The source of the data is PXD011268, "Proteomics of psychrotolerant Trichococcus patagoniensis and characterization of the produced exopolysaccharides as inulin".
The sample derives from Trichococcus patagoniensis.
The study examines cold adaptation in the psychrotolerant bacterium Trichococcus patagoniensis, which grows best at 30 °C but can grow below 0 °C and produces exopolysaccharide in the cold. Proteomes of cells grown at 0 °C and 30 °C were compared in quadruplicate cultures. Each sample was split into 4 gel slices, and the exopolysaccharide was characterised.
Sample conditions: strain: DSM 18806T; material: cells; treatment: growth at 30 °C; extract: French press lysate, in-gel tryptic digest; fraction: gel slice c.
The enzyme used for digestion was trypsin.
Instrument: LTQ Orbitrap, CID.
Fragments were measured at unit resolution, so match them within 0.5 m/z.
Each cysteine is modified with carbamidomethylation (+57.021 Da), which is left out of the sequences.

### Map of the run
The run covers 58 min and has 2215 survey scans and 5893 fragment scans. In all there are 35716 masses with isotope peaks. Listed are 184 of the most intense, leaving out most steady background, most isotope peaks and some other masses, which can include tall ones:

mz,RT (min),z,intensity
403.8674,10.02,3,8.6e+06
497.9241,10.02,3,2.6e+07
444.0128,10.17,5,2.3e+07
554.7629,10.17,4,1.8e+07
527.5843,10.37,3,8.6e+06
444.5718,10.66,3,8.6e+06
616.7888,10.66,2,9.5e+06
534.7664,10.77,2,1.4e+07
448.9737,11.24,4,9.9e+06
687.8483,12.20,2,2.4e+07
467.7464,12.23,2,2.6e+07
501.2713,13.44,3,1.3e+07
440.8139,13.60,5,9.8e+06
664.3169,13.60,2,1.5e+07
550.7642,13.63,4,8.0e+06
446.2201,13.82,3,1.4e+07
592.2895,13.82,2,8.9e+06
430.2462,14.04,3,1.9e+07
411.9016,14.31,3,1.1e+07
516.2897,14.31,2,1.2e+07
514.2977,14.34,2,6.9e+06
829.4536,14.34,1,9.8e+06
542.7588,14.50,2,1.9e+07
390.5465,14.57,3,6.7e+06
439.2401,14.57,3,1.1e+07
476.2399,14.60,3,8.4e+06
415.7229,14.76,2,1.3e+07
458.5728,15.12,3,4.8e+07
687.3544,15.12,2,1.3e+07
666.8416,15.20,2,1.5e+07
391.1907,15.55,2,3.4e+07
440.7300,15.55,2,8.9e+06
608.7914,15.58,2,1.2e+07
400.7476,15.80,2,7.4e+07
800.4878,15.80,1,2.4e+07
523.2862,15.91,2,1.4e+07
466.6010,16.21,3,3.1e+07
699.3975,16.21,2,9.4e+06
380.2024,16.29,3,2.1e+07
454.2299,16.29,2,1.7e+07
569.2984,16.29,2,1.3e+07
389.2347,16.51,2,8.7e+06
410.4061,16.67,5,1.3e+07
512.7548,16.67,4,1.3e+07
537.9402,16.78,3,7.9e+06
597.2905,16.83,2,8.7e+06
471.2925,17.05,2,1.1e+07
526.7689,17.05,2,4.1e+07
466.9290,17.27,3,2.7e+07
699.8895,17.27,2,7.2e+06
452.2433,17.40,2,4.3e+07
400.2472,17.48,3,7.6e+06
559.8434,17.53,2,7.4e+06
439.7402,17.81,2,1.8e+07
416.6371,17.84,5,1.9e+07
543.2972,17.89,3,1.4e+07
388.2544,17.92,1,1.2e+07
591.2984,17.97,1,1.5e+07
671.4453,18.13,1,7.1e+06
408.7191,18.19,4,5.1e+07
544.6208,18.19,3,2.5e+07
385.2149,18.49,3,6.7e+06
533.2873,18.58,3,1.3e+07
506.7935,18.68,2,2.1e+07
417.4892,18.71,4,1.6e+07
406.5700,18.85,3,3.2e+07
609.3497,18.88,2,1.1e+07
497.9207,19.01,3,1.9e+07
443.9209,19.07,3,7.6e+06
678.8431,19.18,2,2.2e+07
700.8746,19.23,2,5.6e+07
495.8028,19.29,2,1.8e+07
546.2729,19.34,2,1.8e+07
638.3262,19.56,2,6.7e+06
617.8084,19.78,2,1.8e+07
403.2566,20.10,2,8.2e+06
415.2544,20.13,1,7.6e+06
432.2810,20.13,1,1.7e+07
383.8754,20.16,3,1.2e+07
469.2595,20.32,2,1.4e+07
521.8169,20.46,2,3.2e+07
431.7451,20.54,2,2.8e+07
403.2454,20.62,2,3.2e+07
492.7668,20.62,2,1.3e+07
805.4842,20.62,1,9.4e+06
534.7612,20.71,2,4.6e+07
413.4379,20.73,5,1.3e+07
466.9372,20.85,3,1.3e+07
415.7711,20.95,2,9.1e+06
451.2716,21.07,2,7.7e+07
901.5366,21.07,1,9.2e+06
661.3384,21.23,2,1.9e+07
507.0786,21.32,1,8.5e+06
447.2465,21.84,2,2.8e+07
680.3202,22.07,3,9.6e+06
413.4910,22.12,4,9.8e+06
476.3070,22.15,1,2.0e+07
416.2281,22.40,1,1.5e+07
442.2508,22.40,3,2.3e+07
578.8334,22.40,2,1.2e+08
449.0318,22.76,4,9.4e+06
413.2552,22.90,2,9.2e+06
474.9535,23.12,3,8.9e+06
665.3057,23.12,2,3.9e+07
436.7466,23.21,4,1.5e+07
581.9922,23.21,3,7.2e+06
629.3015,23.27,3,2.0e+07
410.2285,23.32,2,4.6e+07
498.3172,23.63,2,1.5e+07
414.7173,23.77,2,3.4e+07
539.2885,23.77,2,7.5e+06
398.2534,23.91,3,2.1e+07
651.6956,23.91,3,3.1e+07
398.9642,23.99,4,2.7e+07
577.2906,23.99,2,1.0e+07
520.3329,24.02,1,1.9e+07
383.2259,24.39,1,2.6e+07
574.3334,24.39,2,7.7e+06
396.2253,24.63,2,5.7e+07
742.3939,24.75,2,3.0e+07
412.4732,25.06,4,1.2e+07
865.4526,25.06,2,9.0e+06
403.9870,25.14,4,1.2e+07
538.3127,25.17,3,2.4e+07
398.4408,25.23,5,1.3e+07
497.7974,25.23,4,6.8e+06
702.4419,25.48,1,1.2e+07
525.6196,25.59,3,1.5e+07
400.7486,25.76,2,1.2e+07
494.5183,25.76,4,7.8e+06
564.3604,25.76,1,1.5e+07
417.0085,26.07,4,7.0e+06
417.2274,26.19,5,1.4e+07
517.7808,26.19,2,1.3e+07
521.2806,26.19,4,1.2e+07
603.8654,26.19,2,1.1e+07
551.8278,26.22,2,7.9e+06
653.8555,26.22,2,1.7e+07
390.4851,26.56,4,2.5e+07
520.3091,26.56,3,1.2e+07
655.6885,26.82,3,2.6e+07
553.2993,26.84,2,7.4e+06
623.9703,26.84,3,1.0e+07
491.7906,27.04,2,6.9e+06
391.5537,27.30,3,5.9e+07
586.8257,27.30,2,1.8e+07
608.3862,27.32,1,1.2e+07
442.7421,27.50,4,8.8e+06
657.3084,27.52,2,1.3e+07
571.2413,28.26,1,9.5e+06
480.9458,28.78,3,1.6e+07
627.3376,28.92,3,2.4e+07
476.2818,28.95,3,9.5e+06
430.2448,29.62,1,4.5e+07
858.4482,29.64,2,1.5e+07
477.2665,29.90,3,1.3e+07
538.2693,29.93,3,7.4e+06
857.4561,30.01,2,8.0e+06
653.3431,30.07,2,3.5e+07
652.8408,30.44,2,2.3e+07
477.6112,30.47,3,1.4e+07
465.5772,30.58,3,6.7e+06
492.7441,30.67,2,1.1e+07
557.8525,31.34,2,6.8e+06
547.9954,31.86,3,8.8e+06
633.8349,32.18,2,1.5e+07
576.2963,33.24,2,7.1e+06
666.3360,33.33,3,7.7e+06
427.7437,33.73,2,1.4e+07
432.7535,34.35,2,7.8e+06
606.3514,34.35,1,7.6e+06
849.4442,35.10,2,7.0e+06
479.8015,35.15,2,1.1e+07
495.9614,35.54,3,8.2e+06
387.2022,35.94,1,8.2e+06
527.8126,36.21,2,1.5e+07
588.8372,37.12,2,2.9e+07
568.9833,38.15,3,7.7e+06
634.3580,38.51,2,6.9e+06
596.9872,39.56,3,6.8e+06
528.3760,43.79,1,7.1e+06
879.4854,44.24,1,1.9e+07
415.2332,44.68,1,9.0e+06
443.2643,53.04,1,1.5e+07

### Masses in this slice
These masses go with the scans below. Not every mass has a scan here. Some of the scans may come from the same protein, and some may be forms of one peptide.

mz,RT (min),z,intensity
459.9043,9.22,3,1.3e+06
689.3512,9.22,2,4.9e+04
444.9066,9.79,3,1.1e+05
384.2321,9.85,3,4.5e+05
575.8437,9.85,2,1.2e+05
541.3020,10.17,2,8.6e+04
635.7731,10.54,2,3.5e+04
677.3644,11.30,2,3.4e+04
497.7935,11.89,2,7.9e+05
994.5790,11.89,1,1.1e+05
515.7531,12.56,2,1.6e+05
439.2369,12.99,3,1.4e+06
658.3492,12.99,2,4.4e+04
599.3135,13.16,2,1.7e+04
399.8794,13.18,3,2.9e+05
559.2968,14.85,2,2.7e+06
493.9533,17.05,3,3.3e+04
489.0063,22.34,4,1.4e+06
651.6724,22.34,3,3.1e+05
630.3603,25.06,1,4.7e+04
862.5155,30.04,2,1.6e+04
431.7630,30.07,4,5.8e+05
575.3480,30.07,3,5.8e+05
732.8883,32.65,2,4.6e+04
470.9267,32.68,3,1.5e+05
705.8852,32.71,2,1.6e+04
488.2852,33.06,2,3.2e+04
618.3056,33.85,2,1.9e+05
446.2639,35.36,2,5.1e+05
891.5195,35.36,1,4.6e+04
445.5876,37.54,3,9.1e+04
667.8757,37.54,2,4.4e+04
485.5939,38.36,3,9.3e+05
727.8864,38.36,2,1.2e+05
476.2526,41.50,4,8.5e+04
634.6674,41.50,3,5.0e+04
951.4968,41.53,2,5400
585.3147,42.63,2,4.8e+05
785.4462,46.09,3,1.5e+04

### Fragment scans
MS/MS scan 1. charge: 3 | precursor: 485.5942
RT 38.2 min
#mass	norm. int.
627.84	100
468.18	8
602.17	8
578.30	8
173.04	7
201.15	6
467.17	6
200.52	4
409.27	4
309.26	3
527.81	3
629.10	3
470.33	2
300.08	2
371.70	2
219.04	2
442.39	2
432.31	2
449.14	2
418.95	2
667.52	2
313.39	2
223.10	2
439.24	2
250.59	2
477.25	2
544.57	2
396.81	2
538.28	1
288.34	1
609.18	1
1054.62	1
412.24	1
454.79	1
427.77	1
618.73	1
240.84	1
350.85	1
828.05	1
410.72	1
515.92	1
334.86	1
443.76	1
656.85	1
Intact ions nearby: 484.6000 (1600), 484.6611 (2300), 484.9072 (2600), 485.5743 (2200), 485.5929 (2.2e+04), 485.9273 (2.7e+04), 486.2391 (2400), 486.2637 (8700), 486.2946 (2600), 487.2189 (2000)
Call: TVVTDFFNVKER
P(correct): 99%
Competing matches: none
From: Pseudouridine synthase (C8U37_10762, A0A2T5ILJ4)
Fragment assignments:
- y7++, 470.33
- y8++, 527.81
- y9++, 578.30
- y10++, 627.84
- b2+, 201.15
- b3+, 300.08
- a2+, 173.04

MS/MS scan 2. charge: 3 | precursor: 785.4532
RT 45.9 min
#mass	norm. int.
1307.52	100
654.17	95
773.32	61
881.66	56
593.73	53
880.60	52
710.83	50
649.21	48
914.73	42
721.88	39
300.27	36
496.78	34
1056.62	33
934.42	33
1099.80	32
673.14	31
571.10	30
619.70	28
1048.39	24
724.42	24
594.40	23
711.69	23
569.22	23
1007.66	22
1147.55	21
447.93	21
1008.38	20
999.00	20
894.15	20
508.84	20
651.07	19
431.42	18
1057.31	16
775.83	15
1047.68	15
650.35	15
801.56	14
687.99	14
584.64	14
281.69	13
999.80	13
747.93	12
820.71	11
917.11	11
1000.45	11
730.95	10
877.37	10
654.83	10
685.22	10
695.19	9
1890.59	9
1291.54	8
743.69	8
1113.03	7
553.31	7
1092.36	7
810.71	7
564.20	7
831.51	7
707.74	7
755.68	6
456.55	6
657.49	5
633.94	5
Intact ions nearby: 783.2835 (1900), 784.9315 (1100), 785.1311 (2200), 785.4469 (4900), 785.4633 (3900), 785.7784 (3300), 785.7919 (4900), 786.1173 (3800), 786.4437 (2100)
Call: VAAPVGVVAGIIPTTNPTSTTIFK
P(correct): 90%
Competing matches: none
From: Aldehyde-alcohol dehydrogenase (C8U37_1337, A0A2T5I843)
Fragment assignments:
- y8+, 894.15
- y8++, 447.93
- y9+, 1008.38
- y12+, 1307.52
- y12++, 654.17
- y13++, 710.83
- y16++, 831.51
- y17++, 880.60
- y21++, 1057.31
- b7+, 594.40
- b11+, 934.42
- b12+, 1047.68
- b16++, 730.95
- y8-NH3+, 877.37
- b16-H2O++, 721.88

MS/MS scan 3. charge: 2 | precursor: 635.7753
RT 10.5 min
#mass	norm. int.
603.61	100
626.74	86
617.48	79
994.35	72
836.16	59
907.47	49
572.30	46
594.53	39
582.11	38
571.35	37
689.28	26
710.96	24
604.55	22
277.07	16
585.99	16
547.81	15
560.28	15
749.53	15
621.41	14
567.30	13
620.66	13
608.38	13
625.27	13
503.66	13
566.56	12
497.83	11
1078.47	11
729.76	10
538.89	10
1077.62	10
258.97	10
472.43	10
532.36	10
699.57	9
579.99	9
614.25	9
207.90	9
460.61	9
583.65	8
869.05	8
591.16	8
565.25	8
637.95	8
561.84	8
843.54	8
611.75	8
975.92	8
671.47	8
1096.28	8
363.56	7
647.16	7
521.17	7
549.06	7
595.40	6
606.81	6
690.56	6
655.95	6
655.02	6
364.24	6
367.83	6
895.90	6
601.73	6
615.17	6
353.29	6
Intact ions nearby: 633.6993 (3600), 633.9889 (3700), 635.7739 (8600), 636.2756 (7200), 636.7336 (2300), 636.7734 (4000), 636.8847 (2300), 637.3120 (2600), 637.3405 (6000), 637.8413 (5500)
Call: M(+15.99)ESAM(+15.99)EGTNIR
P(correct): 99%
Competing matches: none
From: NADP-dependent 3-hydroxy acid dehydrogenase YdfG (C8U37_11238, A0A2T5IIW0)
Fragment assignments:
- y5+, 560.28
- y6+, 689.28
- y7+, 836.16
- y8+, 907.47
- y9+, 994.35
- y9++, 497.83
- b2+, 277.07
- b3+, 364.24
- b5+, 582.11
- b6+, 710.96
- b8+, 869.05
- b10+, 1096.28
- y6-H2O+, 671.47
- b2-H2O+, 258.97
- b10-H2O+, 1078.47
- parent-H2O++, 626.74

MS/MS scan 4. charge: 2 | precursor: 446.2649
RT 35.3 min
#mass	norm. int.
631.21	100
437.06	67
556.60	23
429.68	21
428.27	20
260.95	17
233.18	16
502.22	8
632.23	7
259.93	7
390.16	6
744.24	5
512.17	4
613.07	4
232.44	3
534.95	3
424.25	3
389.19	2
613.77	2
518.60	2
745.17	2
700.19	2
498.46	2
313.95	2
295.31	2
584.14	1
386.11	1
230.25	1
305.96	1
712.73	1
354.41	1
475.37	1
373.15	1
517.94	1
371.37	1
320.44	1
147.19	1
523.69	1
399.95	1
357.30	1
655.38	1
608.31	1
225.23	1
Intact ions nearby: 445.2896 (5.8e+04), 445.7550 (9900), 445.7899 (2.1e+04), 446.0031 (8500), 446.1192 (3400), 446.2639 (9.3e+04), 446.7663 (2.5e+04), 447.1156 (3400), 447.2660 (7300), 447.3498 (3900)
Call: FIELELK
P(correct): 99%
Competing matches: none
From: DNA-binding response OmpR family regulator (C8U37_10722, A0A2T5ILF3)
Fragment assignments:
- y2+, 259.93
- y3+, 389.19
- y4+, 502.22
- y5+, 631.21
- y6+, 744.24
- b2+, 260.95
- b3+, 390.16
- y5-H2O+, 613.07
- a2+, 233.18
- parent-H2O++, 437.06

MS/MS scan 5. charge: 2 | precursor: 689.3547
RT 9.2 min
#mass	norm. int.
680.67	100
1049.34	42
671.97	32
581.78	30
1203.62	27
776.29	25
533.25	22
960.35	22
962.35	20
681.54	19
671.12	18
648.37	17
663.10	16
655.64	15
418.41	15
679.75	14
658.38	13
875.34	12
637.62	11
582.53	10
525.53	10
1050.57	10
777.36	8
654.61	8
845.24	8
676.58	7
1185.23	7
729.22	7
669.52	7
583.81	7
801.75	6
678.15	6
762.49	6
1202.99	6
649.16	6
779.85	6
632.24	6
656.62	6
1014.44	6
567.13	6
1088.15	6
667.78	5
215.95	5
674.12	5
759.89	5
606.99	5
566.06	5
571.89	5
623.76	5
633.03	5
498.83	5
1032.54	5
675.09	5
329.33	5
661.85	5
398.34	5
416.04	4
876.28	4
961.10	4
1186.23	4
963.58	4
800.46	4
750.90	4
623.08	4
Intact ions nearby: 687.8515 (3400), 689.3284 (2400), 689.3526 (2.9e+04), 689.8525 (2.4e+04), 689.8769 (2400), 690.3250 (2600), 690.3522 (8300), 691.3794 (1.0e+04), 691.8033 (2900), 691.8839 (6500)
Call: NTLSSVKDDKDR
P(correct): 99%
Competing matches: none
From: Pseudouridine synthase (C8U37_10762, A0A2T5ILJ4)
Fragment assignments:
- y3+, 418.41
- y4+, 533.25
- y5+, 648.37
- y6+, 776.29
- y7+, 875.34
- y8+, 962.35
- y9+, 1049.34
- y9++, 525.53
- y10++, 581.78
- y11++, 632.24
- b2+, 215.95
- b4+, 416.04
- b8+, 845.24
- b9+, 960.35
- b11+, 1203.62
- y9-NH3+, 1032.54
- parent-H2O++, 680.67
- y6+ isotope, 777.36
- y7+ isotope, 876.28

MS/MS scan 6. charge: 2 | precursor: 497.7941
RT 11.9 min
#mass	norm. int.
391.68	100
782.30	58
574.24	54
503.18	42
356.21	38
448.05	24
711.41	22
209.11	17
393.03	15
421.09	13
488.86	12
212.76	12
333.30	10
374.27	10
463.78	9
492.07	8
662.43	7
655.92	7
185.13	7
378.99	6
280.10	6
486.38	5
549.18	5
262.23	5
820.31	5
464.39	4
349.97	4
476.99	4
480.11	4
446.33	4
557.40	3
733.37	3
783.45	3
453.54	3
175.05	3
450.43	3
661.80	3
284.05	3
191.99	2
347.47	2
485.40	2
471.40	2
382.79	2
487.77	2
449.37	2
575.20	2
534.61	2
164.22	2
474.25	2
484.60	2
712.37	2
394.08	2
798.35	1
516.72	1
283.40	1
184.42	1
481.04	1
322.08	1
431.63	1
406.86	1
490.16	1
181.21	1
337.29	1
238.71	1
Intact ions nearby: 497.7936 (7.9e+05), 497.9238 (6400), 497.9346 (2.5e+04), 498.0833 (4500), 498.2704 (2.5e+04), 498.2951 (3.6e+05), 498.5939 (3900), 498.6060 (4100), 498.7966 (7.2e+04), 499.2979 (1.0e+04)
Call: VIAHAGIASR
P(correct): 99%
Competing matches: none
From: Pseudouridine synthase (C8U37_10762, A0A2T5ILJ4)
Fragment assignments:
- y1+, 175.05
- y2+, 262.23
- y3+, 333.30
- y4+, 446.33
- y5+, 503.18
- y6+, 574.24
- y7+, 711.41
- y7++, 356.21
- y8+, 782.30
- y8++, 391.68
- y9++, 448.05
- b2+, 212.76
- b3+, 284.05
- b4+, 421.09
- b5+, 492.07
- b6+, 549.18
- b7+, 662.43
- b8+, 733.37
- b9+, 820.31
- a2+, 185.13
- a4+, 393.03
- parent-H2O++, 488.86
- y6+ isotope, 575.20
- y7+ isotope, 712.37
- y8+ isotope, 783.45

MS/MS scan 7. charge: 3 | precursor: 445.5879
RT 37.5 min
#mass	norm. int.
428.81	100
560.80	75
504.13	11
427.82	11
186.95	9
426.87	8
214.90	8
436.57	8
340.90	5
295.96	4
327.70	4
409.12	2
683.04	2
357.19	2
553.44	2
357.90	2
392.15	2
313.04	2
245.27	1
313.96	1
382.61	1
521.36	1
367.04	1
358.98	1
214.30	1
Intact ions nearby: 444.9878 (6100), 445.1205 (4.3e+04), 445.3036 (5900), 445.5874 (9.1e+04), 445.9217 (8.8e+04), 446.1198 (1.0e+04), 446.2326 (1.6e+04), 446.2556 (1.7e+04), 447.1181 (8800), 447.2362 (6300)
Call: DVLLNKVWGYK
P(correct): 99%
Competing matches: none
From: DNA-binding response OmpR family regulator (C8U37_10722, A0A2T5ILF3)
Fragment assignments:
- y9++, 560.80
- b2+, 214.90
- a2+, 186.95
- y8++ or b9-H2O++, 504.13

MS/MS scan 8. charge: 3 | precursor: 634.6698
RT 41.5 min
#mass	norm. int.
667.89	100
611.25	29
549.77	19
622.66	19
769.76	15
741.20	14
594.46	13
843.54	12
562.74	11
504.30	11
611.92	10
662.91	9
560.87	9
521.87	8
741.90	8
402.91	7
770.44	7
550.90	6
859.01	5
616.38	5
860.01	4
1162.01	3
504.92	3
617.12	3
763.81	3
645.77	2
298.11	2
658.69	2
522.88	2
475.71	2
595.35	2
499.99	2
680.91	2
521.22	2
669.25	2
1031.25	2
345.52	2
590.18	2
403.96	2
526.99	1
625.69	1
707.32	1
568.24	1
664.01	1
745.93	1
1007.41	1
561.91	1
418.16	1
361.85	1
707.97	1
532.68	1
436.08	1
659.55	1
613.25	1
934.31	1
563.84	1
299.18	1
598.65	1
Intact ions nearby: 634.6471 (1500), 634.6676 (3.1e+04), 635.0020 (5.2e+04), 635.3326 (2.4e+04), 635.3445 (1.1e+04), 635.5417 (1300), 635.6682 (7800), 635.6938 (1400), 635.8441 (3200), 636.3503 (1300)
Call: ESFGFLTLGDLKPGQHR
P(correct): 99%
Competing matches: none
From: Pseudouridine synthase (C8U37_10762, A0A2T5ILJ4)
Fragment assignments:
- y5+, 594.46
- y8++, 475.71
- y9++, 504.30
- y10++, 560.87
- y11++, 611.25
- y12++, 667.89
- y13++, 741.20
- y14++, 769.76
- y15++, 843.54
- y15+++, 562.74
- b12-H2O++, 645.77
- y5+ isotope, 595.35

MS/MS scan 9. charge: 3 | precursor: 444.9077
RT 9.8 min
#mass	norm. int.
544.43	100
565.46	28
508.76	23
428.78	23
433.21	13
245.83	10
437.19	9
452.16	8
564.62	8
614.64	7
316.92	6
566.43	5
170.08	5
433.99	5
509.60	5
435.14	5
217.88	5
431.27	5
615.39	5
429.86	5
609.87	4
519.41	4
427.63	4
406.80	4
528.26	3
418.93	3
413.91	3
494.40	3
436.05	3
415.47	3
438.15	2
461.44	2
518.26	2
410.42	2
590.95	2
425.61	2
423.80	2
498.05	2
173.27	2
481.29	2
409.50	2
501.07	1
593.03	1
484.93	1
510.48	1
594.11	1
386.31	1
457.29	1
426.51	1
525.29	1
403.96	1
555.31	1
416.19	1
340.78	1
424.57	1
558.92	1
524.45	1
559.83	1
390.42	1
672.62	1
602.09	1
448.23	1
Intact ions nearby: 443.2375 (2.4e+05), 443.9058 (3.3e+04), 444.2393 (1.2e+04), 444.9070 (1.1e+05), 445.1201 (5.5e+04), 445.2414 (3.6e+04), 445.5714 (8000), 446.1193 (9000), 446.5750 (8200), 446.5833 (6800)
Call: NMALANEKASKR
P(correct): 99%
Competing matches: none
From: Pseudouridine synthase (C8U37_10762, A0A2T5ILJ4)
Fragment assignments:
- y8++, 452.16
- y9++, 508.76
- y10++, 544.43
- y11++, 609.87
- b2+, 245.83
- b3+, 316.92
- b8++, 437.19
- a2+, 217.88

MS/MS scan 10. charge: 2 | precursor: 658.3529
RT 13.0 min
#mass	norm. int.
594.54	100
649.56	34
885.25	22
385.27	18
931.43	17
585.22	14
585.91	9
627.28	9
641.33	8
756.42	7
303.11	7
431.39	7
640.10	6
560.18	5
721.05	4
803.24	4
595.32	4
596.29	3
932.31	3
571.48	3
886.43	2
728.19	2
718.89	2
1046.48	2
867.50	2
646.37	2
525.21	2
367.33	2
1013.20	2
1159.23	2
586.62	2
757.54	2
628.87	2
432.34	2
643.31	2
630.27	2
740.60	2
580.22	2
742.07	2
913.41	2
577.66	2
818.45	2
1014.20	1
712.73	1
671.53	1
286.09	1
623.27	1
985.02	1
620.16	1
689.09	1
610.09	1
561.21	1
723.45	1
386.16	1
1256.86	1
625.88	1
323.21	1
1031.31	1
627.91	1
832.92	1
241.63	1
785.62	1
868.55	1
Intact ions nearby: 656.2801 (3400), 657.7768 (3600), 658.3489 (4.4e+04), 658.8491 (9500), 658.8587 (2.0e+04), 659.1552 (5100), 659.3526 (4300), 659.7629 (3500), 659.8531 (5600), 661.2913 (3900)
Call: RIDIEEEQRK
P(correct): 99%
Competing matches: none
From: DNA-binding response OmpR family regulator (C8U37_10722, A0A2T5ILF3)
Fragment assignments:
- y2+, 303.11
- y3+, 431.39
- y4+, 560.18
- y7+, 931.43
- y8+, 1046.48
- b3+, 385.27
- b5+, 627.28
- b6+, 756.42
- b7+, 885.25
- b8+, 1013.20
- b9++, 585.22
- y9-H2O++, 571.48
- b3-H2O+, 367.33
- b7-H2O+, 867.50
- parent-H2O++, 649.56
- b3+ isotope, 386.16
- y3+ isotope, 432.34
- y4+ isotope, 561.21
- b6+ isotope, 757.54
- b7-H2O+ isotope, 868.55
- b7+ isotope, 886.43
- y7+ isotope, 932.31
- b8+ isotope, 1014.20

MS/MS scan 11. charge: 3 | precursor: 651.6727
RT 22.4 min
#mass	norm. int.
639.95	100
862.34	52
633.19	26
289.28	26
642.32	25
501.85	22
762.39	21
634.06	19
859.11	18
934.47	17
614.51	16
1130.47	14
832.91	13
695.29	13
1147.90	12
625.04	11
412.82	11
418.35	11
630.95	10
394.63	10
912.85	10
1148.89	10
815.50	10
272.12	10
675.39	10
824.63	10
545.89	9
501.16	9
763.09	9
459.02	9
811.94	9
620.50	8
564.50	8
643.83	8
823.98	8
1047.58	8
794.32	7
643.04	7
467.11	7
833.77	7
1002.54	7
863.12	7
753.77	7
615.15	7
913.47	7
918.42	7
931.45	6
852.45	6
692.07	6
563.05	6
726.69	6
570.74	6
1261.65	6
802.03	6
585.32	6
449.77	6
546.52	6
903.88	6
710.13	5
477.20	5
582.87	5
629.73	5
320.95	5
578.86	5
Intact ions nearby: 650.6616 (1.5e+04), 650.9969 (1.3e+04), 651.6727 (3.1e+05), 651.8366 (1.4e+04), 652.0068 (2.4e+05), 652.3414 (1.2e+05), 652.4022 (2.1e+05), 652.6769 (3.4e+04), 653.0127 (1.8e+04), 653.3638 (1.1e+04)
Call: QTTVSYRDLTIEKENR
P(correct): 99%
Competing matches: none
From: DNA-binding response OmpR family regulator (C8U37_10722, A0A2T5ILF3)
Fragment assignments:
- y2+, 289.28
- y3+, 418.35
- y4+, 546.52
- y5+, 675.39
- y8+, 1002.54
- y8++, 501.85
- y12++, 762.39
- y13++, 811.94
- y14++, 862.34
- b11++, 639.95
- b14++, 832.91
- b9-NH3+, 1047.58
- b11-H2O++, 630.95
- b14-H2O++, 823.98

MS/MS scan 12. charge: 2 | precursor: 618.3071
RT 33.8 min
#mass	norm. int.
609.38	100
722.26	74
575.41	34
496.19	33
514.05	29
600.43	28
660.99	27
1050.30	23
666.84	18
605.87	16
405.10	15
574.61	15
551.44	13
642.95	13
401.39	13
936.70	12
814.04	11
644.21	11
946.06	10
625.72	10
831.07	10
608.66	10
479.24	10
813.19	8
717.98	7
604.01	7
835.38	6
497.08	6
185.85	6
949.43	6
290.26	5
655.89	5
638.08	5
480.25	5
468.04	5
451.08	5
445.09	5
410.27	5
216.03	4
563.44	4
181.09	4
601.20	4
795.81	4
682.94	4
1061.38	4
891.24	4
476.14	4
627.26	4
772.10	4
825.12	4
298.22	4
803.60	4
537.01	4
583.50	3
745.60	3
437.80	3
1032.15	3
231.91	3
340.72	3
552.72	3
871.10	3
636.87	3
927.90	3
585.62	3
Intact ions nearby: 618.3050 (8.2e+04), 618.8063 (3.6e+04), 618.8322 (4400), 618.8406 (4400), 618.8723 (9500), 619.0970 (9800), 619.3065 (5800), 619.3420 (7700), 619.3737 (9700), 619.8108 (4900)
Call: NANTLFGLDDR
P(correct): 99%
Competing matches: none
From: TatD DNase family protein (C8U37_10361, A0A2T5IPC3)
Fragment assignments:
- y3+, 405.10
- y5+, 575.41
- y6+, 722.26
- y7+, 835.38
- y9+, 1050.30
- b2+, 185.85
- b5+, 514.05
- b6+, 660.99
- b8+, 831.07
- b9+, 946.06
- b10+, 1061.38
- b5-H2O+, 496.19
- b6-H2O+, 642.95
- b6-NH3+, 644.21
- b8-H2O+, 813.19
- parent-H2O++, 609.38

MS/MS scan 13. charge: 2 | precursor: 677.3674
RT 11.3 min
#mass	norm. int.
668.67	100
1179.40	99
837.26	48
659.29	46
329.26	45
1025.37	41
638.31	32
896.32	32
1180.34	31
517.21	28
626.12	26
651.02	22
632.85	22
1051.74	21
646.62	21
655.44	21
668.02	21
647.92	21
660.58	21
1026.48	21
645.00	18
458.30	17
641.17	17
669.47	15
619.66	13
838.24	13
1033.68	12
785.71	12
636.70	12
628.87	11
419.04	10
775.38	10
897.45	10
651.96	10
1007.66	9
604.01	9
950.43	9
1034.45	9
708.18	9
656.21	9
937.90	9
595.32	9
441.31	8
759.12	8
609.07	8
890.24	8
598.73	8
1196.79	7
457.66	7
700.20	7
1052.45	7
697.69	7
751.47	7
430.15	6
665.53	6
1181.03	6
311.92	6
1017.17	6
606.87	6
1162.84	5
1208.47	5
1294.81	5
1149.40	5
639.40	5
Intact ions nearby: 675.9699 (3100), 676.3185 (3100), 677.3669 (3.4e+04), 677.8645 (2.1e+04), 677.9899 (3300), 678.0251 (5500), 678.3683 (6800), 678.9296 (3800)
Call: RGDEHIELTKR
P(correct): 99%
Competing matches: none
From: DNA-binding response OmpR family regulator (C8U37_10722, A0A2T5ILF3)
Fragment assignments:
- y4+, 517.21
- y6+, 759.12
- y7+, 896.32
- y8+, 1025.37
- b3+, 329.26
- b4+, 458.30
- b5+, 595.32
- b6+, 708.18
- b7+, 837.26
- b8+, 950.43
- b10+, 1179.40
- b3-NH3+, 311.92
- a4+, 430.15
- parent-H2O++, 668.67
- b7+ isotope, 838.24
- y7+ isotope, 897.45
- y8+ isotope, 1026.48
- b10+ isotope, 1180.34

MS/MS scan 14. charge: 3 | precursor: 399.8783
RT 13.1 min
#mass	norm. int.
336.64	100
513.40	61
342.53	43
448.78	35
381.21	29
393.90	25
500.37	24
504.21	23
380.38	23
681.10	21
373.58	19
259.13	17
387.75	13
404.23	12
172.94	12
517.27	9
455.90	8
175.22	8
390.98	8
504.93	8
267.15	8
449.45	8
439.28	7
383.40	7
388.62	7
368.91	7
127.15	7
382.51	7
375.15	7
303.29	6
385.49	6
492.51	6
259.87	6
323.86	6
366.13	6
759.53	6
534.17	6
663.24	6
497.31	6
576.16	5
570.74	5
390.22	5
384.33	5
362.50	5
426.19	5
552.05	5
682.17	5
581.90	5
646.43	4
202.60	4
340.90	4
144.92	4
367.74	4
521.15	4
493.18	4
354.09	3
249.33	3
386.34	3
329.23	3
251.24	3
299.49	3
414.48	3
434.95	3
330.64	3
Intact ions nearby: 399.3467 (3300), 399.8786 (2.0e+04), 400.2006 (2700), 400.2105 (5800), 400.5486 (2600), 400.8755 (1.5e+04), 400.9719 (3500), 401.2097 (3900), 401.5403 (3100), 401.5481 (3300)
Compared with scan 13, this peptide measures about 156.11 Da lighter. Recurring here: scan 13's y4+ and y6+. Moved by the same mass: scan 13's b3+ to 172.94 (b2+ here), b6+ to 552.05 (b5+ here), b7+ to 681.10 (b6+ here).
Call: GDEHIELTKR
P(correct): 99%
Competing matches: none
From: DNA-binding response OmpR family regulator (C8U37_10722, A0A2T5ILF3)
Fragment assignments:
- y1+, 175.22
- y2+, 303.29
- y3+, 404.23
- y4+, 517.27
- y4++, 259.13
- y5+, 646.43
- y6+, 759.53
- y6++, 380.38
- y7++, 448.78
- y8++, 513.40
- y8+++, 342.53
- y9+++, 381.21
- b2+, 172.94
- b5+, 552.05
- b6+, 681.10
- y4-NH3+, 500.37
- y8-H2O++ or b9-NH3++, 504.21
- parent-H2O+++, 393.90
- b6+ isotope, 682.17

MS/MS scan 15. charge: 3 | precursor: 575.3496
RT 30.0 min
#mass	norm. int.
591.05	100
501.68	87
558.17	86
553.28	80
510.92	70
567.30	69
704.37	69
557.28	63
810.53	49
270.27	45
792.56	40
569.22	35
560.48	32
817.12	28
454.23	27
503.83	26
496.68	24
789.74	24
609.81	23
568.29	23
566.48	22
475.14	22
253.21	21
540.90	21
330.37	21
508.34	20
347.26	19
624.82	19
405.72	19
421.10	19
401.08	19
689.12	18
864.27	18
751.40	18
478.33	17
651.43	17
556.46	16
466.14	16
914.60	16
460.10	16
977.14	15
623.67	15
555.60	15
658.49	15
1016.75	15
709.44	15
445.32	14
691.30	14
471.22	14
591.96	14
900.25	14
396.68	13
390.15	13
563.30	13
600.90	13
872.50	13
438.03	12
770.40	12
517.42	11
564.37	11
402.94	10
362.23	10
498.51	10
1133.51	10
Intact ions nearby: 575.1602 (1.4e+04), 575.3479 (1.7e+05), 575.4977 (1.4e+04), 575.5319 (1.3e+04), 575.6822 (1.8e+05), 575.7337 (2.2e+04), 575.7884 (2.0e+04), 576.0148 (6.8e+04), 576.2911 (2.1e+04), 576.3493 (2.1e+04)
Call: LRPVKDTPIIIMTAR
P(correct): 99%
Competing matches: none
From: DNA-binding response OmpR family regulator (C8U37_10722, A0A2T5ILF3)
Fragment assignments:
- y3+, 347.26
- y4+, 478.33
- y5+, 591.05
- y6+, 704.37
- y8+, 914.60
- y9++, 508.34
- b2+, 270.27
- b4+, 466.14
- b6+, 709.44
- b7+, 810.53
- b7++, 405.72
- b8++, 454.23
- b9++, 510.92
- b10+, 1133.51
- b10++, 567.30
- b2-NH3+, 253.21
- b6-H2O+, 691.30
- y4-H2O+ or b12+++, 460.10
- parent-H2O+++, 569.22
- y5+ isotope, 591.96

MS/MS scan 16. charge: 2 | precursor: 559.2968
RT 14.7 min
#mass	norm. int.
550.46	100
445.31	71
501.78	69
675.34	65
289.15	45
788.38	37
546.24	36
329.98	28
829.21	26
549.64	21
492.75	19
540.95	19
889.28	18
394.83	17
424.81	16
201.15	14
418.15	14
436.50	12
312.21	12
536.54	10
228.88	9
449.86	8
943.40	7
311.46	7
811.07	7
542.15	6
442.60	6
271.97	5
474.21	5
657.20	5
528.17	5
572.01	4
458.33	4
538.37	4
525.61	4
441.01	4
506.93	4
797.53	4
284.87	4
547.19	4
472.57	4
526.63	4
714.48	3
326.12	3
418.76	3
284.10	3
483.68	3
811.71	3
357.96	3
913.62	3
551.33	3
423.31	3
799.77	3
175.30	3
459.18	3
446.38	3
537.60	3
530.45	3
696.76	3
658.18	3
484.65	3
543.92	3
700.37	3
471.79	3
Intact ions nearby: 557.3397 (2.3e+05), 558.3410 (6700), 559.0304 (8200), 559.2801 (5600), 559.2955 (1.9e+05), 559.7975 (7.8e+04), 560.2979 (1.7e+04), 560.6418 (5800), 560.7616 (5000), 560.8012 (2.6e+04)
Relative to scan 11, the neutral mass is about 835.42 Da lighter. Shared peaks include that scan's y2+, y3+, y4+, y5+ and y8++.
Call: DLTIEKENR
P(correct): 99%
Competing matches: none
From: DNA-binding response OmpR family regulator (C8U37_10722, A0A2T5ILF3)
Fragment assignments:
- y2+, 289.15
- y3+, 418.15
- y4+, 546.24
- y5+, 675.34
- y6+, 788.38
- y6++, 394.83
- y7+, 889.28
- y7++, 445.31
- y8++, 501.78
- b2+, 228.88
- b3+, 329.98
- b6+, 700.37
- b7+, 829.21
- b8+, 943.40
- y4-H2O+, 528.17
- y5-H2O+, 657.20
- y8-H2O++, 492.75
- b3-H2O+, 312.21
- a2+, 201.15
- parent-H2O++, 550.46
- y4+ isotope, 547.19

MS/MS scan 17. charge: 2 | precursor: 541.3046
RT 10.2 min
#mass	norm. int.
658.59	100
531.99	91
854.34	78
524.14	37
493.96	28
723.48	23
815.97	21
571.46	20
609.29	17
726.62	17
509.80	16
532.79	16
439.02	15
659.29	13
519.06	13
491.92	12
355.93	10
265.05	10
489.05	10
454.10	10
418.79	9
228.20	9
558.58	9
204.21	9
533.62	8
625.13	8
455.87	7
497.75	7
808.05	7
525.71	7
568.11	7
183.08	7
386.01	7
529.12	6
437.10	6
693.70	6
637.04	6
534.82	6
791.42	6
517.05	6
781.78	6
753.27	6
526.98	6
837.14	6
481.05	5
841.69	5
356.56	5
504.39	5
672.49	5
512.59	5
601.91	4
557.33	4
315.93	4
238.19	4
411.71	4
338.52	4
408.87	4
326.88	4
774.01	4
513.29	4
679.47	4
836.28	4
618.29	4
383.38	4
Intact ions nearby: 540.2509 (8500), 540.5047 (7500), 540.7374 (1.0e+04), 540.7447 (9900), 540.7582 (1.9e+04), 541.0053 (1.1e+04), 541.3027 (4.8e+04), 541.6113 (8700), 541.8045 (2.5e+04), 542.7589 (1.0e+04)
Call: VKQTTVSYR
P(correct): 99%
Competing matches: none
From: DNA-binding response OmpR family regulator (C8U37_10722, A0A2T5ILF3)
Fragment assignments:
- y4+, 524.14
- y5+, 625.13
- y7+, 854.34
- y8++, 491.92
- b2+, 228.20
- parent-H2O++, 531.99

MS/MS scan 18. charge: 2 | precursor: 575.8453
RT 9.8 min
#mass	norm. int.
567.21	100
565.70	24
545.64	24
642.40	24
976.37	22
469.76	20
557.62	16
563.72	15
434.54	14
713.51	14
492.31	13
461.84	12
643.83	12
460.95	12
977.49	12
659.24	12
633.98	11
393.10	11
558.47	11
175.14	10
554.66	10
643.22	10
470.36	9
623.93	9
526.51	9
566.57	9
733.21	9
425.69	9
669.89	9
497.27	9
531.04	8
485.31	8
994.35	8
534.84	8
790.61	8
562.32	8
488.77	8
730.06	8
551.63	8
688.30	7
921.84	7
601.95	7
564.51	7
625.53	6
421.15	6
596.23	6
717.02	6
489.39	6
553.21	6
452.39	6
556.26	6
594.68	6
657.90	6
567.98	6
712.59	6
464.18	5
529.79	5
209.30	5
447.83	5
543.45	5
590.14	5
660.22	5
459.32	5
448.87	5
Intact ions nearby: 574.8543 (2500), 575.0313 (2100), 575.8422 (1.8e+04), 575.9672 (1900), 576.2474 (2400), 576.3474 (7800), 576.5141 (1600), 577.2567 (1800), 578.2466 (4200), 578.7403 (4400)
Against scan 6, the neutral mass is about 156.10 Da heavier. Recurring here: that scan's b4+, b5+, b8+ and y1+. Shifted by that mass, divided by the ion's charge: that scan's b9+ to 976.37 (b10+ here), y3+ to 489.39 (y4+ here), y5+ to 659.24 (y6+ here), y7++ to 434.54 (y8++ here), y8++ to 469.76 (y9++ here).
Call: VIAHAGIASRR
P(correct): 99%
Competing matches: none
From: Pseudouridine synthase (C8U37_10762, A0A2T5ILJ4)
Fragment assignments:
- y1+, 175.14
- y4+, 489.39
- y6+, 659.24
- y8++, 434.54
- y9++, 469.76
- y10++, 526.51
- b4+, 421.15
- b5+, 492.31
- b8+, 733.21
- b10+, 976.37
- y6-NH3+, 642.40
- a4+, 393.10
- parent-H2O++, 567.21
- y6-NH3+ isotope, 643.22
- y6+ isotope, 660.22
- b10+ isotope, 977.49

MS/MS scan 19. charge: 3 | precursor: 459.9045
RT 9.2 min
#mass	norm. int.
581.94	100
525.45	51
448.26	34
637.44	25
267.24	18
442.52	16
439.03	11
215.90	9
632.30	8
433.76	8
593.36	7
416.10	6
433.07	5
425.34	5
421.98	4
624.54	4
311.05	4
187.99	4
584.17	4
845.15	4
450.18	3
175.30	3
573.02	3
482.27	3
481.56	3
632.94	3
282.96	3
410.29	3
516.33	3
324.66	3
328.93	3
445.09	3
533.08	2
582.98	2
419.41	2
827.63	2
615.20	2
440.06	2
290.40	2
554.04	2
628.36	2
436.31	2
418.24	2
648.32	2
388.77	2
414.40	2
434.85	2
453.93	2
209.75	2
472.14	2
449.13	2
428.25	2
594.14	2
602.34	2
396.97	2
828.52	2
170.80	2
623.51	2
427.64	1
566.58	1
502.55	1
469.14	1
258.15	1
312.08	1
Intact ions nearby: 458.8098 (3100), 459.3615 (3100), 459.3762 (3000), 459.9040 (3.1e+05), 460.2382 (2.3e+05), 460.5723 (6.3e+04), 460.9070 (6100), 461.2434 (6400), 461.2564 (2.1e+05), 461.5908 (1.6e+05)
The same neutral mass as scan 5, at another charge and at about the same time. Shared peaks include that scan's b2+, b4+, y4+, y9++, y10++ and y11++.
Call: NTLSSVKDDKDR
P(correct): 99%
Competing matches: none
From: Pseudouridine synthase (C8U37_10762, A0A2T5ILJ4)
Fragment assignments:
- y4+, 533.08
- y4++, 267.24
- y8++, 481.56
- y9++, 525.45
- y10++, 581.94
- y11++, 632.30
- b2+, 215.90
- b3+, 328.93
- b4+, 416.10
- b3-H2O+, 311.05
- b6-H2O+, 584.17
- a2+, 187.99

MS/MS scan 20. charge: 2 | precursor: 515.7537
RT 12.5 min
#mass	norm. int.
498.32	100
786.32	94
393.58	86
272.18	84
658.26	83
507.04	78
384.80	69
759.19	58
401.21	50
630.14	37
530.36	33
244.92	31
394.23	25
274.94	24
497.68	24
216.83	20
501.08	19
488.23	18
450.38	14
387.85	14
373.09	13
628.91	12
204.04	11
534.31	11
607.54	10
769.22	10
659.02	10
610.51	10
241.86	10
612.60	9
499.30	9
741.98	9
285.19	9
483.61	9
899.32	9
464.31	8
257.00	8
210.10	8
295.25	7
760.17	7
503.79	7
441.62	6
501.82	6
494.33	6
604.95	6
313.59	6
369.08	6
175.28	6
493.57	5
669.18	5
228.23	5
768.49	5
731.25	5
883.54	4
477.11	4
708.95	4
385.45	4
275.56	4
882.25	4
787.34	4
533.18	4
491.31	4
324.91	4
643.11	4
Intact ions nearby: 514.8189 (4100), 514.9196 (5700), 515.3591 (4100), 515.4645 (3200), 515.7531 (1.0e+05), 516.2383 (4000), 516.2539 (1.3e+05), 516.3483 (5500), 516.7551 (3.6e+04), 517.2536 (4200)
Call: MLQQEEPR
P(correct): 99%
Competing matches: none
From: GDP-mannose 4,6-dehydratase (gmd, A0A2T5IQ36)
Fragment assignments:
- y2+, 272.18
- y3+, 401.21
- y4+, 530.36
- y5+, 658.26
- y6+, 786.32
- y6++, 393.58
- y7+, 899.32
- y7++, 450.38
- b2+, 244.92
- b3+, 373.09
- b4+, 501.08
- b5+, 630.14
- b6+, 759.19
- y6-NH3+, 769.22
- a6+, 731.25
- parent-H2O++, 507.04
- b6+ isotope, 760.17
- y6+ isotope, 787.34

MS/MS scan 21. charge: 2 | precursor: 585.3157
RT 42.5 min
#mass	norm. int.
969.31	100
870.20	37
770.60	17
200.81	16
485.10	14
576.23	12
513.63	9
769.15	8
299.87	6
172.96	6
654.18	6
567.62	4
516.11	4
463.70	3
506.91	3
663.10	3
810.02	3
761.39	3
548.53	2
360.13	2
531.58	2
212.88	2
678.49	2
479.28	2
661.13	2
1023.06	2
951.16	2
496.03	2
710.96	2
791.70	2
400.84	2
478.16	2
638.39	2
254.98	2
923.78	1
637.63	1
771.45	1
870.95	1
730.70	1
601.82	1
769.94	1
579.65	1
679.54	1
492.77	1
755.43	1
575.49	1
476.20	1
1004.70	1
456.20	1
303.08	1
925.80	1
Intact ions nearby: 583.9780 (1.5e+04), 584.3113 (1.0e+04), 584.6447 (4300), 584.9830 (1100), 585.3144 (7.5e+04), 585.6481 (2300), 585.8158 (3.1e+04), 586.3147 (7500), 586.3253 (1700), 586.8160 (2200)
Compared with scan 1, this peptide measures about 285.14 Da lighter. Recurring here: that scan's b2+ and b3+. Moved by the same mass, divided by the ion's charge: scan 1's y10++ to 485.10 (y8++ here).
Call: TVVTDFFNVK
P(correct): 99%
Competing matches: none
From: Pseudouridine synthase (C8U37_10762, A0A2T5ILJ4)
Fragment assignments:
- y3+, 360.13
- y4+, 506.91
- y5+, 654.18
- y6+, 769.15
- y7+, 870.20
- y8+, 969.31
- y8++, 485.10
- b2+, 200.81
- b3+, 299.87
- b5+, 516.11
- b6+, 663.10
- b7+, 810.02
- a2+, 172.96
- parent-H2O++, 576.23

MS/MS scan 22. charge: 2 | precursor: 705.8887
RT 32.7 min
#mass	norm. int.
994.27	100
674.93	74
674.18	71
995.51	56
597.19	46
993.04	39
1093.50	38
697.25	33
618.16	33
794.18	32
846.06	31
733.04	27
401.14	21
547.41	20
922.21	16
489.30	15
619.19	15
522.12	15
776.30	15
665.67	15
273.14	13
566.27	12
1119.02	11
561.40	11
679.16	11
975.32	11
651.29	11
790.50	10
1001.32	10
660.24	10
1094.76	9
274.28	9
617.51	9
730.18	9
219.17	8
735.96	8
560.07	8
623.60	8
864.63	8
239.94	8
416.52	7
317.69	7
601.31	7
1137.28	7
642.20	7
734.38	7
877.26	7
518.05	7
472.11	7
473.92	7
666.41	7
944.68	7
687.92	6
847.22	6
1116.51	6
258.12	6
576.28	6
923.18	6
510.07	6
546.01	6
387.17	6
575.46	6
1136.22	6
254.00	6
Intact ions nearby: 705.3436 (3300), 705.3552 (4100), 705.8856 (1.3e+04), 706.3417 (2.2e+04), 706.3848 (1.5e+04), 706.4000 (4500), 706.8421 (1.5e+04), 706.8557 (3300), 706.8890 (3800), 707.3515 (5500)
Call: FAVVGFDADTIKK
P(correct): 99%
Competing matches: none
From: TatD DNase family protein (C8U37_10361, A0A2T5IPC3)
Fragment assignments:
- y4+, 489.30
- y6+, 674.93
- y7+, 790.50
- y9+, 994.27
- y10+, 1093.50
- y10++, 547.41
- y11++, 597.19
- b2+, 219.17
- b5+, 473.92
- b7+, 735.96
- b9+, 922.21
- b11+, 1136.22
- y2-NH3+, 258.12
- y4-NH3+, 472.11
- b9+ isotope, 923.18

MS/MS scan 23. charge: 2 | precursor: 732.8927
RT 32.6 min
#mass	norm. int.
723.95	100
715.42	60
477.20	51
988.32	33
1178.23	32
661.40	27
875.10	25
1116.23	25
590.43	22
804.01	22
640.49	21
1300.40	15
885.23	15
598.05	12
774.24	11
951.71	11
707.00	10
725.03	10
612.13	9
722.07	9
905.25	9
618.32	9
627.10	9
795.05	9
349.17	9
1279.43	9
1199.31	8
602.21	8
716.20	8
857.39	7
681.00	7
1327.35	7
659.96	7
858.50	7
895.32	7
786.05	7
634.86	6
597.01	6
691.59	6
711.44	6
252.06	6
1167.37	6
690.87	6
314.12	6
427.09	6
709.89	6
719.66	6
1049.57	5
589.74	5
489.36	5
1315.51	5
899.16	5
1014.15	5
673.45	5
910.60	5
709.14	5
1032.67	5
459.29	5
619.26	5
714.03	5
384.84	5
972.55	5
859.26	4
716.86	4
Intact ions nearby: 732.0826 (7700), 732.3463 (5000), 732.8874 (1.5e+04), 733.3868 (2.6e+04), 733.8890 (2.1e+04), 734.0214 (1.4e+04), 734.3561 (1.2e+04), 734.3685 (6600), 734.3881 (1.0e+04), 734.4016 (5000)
Call: GQTFEQIALQTTK
P(correct): 99%
Competing matches: none
From: TatD DNase family protein (C8U37_10361, A0A2T5IPC3)
Fragment assignments:
- y3+, 349.17
- y4+, 477.20
- y6+, 661.40
- y7+, 774.24
- y10+, 1178.23
- y10++, 589.74
- y11+, 1279.43
- y11++, 640.49
- b7+, 804.01
- b8+, 875.10
- b9+, 988.32
- b10+, 1116.23
- y8-NH3+, 885.23
- b7-H2O+, 786.05
- b8-H2O+, 857.39
- b11-H2O+, 1199.31
- b12-H2O+, 1300.40
- parent-H2O++, 723.95

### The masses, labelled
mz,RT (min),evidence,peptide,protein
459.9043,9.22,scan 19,NTLSSVKDDKDR,Pseudouridine synthase (A0A2T5ILJ4)
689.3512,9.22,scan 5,NTLSSVKDDKDR,Pseudouridine synthase (A0A2T5ILJ4)
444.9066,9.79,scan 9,NMALANEKASKR,Pseudouridine synthase (A0A2T5ILJ4)
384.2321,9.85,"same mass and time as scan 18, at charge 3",VIAHAGIASRR,Pseudouridine synthase (A0A2T5ILJ4)
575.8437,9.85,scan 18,VIAHAGIASRR,Pseudouridine synthase (A0A2T5ILJ4)
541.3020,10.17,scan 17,VKQTTVSYR,DNA-binding response OmpR family regulator (A0A2T5ILF3)
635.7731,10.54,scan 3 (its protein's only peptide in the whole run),M(+15.99)ESAM(+15.99)EGTNIR,NADP-dependent 3-hydroxy acid dehydrogenase YdfG (A0A2T5IIW0) (rests on one peptide)
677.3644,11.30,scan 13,RGDEHIELTKR,DNA-binding response OmpR family regulator (A0A2T5ILF3)
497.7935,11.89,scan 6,VIAHAGIASR,Pseudouridine synthase (A0A2T5ILJ4)
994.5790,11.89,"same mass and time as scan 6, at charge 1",VIAHAGIASR,Pseudouridine synthase (A0A2T5ILJ4)
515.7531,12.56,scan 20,MLQQEEPR,gmd
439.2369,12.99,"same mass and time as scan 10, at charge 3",RIDIEEEQRK,DNA-binding response OmpR family regulator (A0A2T5ILF3)
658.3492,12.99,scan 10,RIDIEEEQRK,DNA-binding response OmpR family regulator (A0A2T5ILF3)
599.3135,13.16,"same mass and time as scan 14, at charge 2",GDEHIELTKR,DNA-binding response OmpR family regulator (A0A2T5ILF3)
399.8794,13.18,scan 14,GDEHIELTKR,DNA-binding response OmpR family regulator (A0A2T5ILF3)
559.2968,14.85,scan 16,DLTIEKENR,DNA-binding response OmpR family regulator (A0A2T5ILF3)
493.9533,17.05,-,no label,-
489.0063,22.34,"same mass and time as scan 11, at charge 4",QTTVSYRDLTIEKENR,DNA-binding response OmpR family regulator (A0A2T5ILF3)
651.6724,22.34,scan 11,QTTVSYRDLTIEKENR,DNA-binding response OmpR family regulator (A0A2T5ILF3)
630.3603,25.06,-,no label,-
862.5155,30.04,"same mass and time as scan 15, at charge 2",LRPVKDTPIIIMTAR,DNA-binding response OmpR family regulator (A0A2T5ILF3)
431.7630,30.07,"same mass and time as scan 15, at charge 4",LRPVKDTPIIIMTAR,DNA-binding response OmpR family regulator (A0A2T5ILF3)
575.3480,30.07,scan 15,LRPVKDTPIIIMTAR,DNA-binding response OmpR family regulator (A0A2T5ILF3)
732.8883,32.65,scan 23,GQTFEQIALQTTK,TatD DNase family protein (A0A2T5IPC3)
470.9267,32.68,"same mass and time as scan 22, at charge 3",FAVVGFDADTIKK,TatD DNase family protein (A0A2T5IPC3)
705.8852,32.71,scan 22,FAVVGFDADTIKK,TatD DNase family protein (A0A2T5IPC3)
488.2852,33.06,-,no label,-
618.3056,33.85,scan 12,NANTLFGLDDR,TatD DNase family protein (A0A2T5IPC3)
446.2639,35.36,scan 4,FIELELK,DNA-binding response OmpR family regulator (A0A2T5ILF3)
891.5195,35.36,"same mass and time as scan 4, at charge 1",FIELELK,DNA-binding response OmpR family regulator (A0A2T5ILF3)
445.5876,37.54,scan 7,DVLLNKVWGYK,DNA-binding response OmpR family regulator (A0A2T5ILF3)
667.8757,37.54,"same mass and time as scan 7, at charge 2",DVLLNKVWGYK,DNA-binding response OmpR family regulator (A0A2T5ILF3)
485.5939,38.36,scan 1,TVVTDFFNVKER,Pseudouridine synthase (A0A2T5ILJ4)
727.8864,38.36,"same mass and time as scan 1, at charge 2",TVVTDFFNVKER,Pseudouridine synthase (A0A2T5ILJ4)
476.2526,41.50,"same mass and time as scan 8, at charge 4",ESFGFLTLGDLKPGQHR,Pseudouridine synthase (A0A2T5ILJ4)
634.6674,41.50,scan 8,ESFGFLTLGDLKPGQHR,Pseudouridine synthase (A0A2T5ILJ4)
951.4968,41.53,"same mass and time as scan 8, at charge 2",ESFGFLTLGDLKPGQHR,Pseudouridine synthase (A0A2T5ILJ4)
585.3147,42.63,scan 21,TVVTDFFNVK,Pseudouridine synthase (A0A2T5ILJ4)
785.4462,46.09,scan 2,VAAPVGVVAGIIPTTNPTSTTIFK,Aldehyde-alcohol dehydrogenase (A0A2T5I843)

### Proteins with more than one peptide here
- Scans 1, 5, 6, 8, 9, 18, 19 and 21: 7 peptides of Pseudouridine synthase (C8U37_10762, A0A2T5ILJ4). These scans cover residues 7-17, 70-93, 206-222 and 234-245 of its 245 residues.
- Scans 4, 7, 10, 11, 13, 14, 15, 16 and 17: 9 peptides of DNA-binding response OmpR family regulator (C8U37_10722, A0A2T5ILF3). These scans cover residues 21-27, 72-86, 123-150, 154-164 and 183-193 of its 233 residues.
- Scans 12, 22 and 23: 3 peptides of TatD DNase family protein (C8U37_10361, A0A2T5IPC3). These scans cover residues 36-48 and 237-260 of its 260 residues.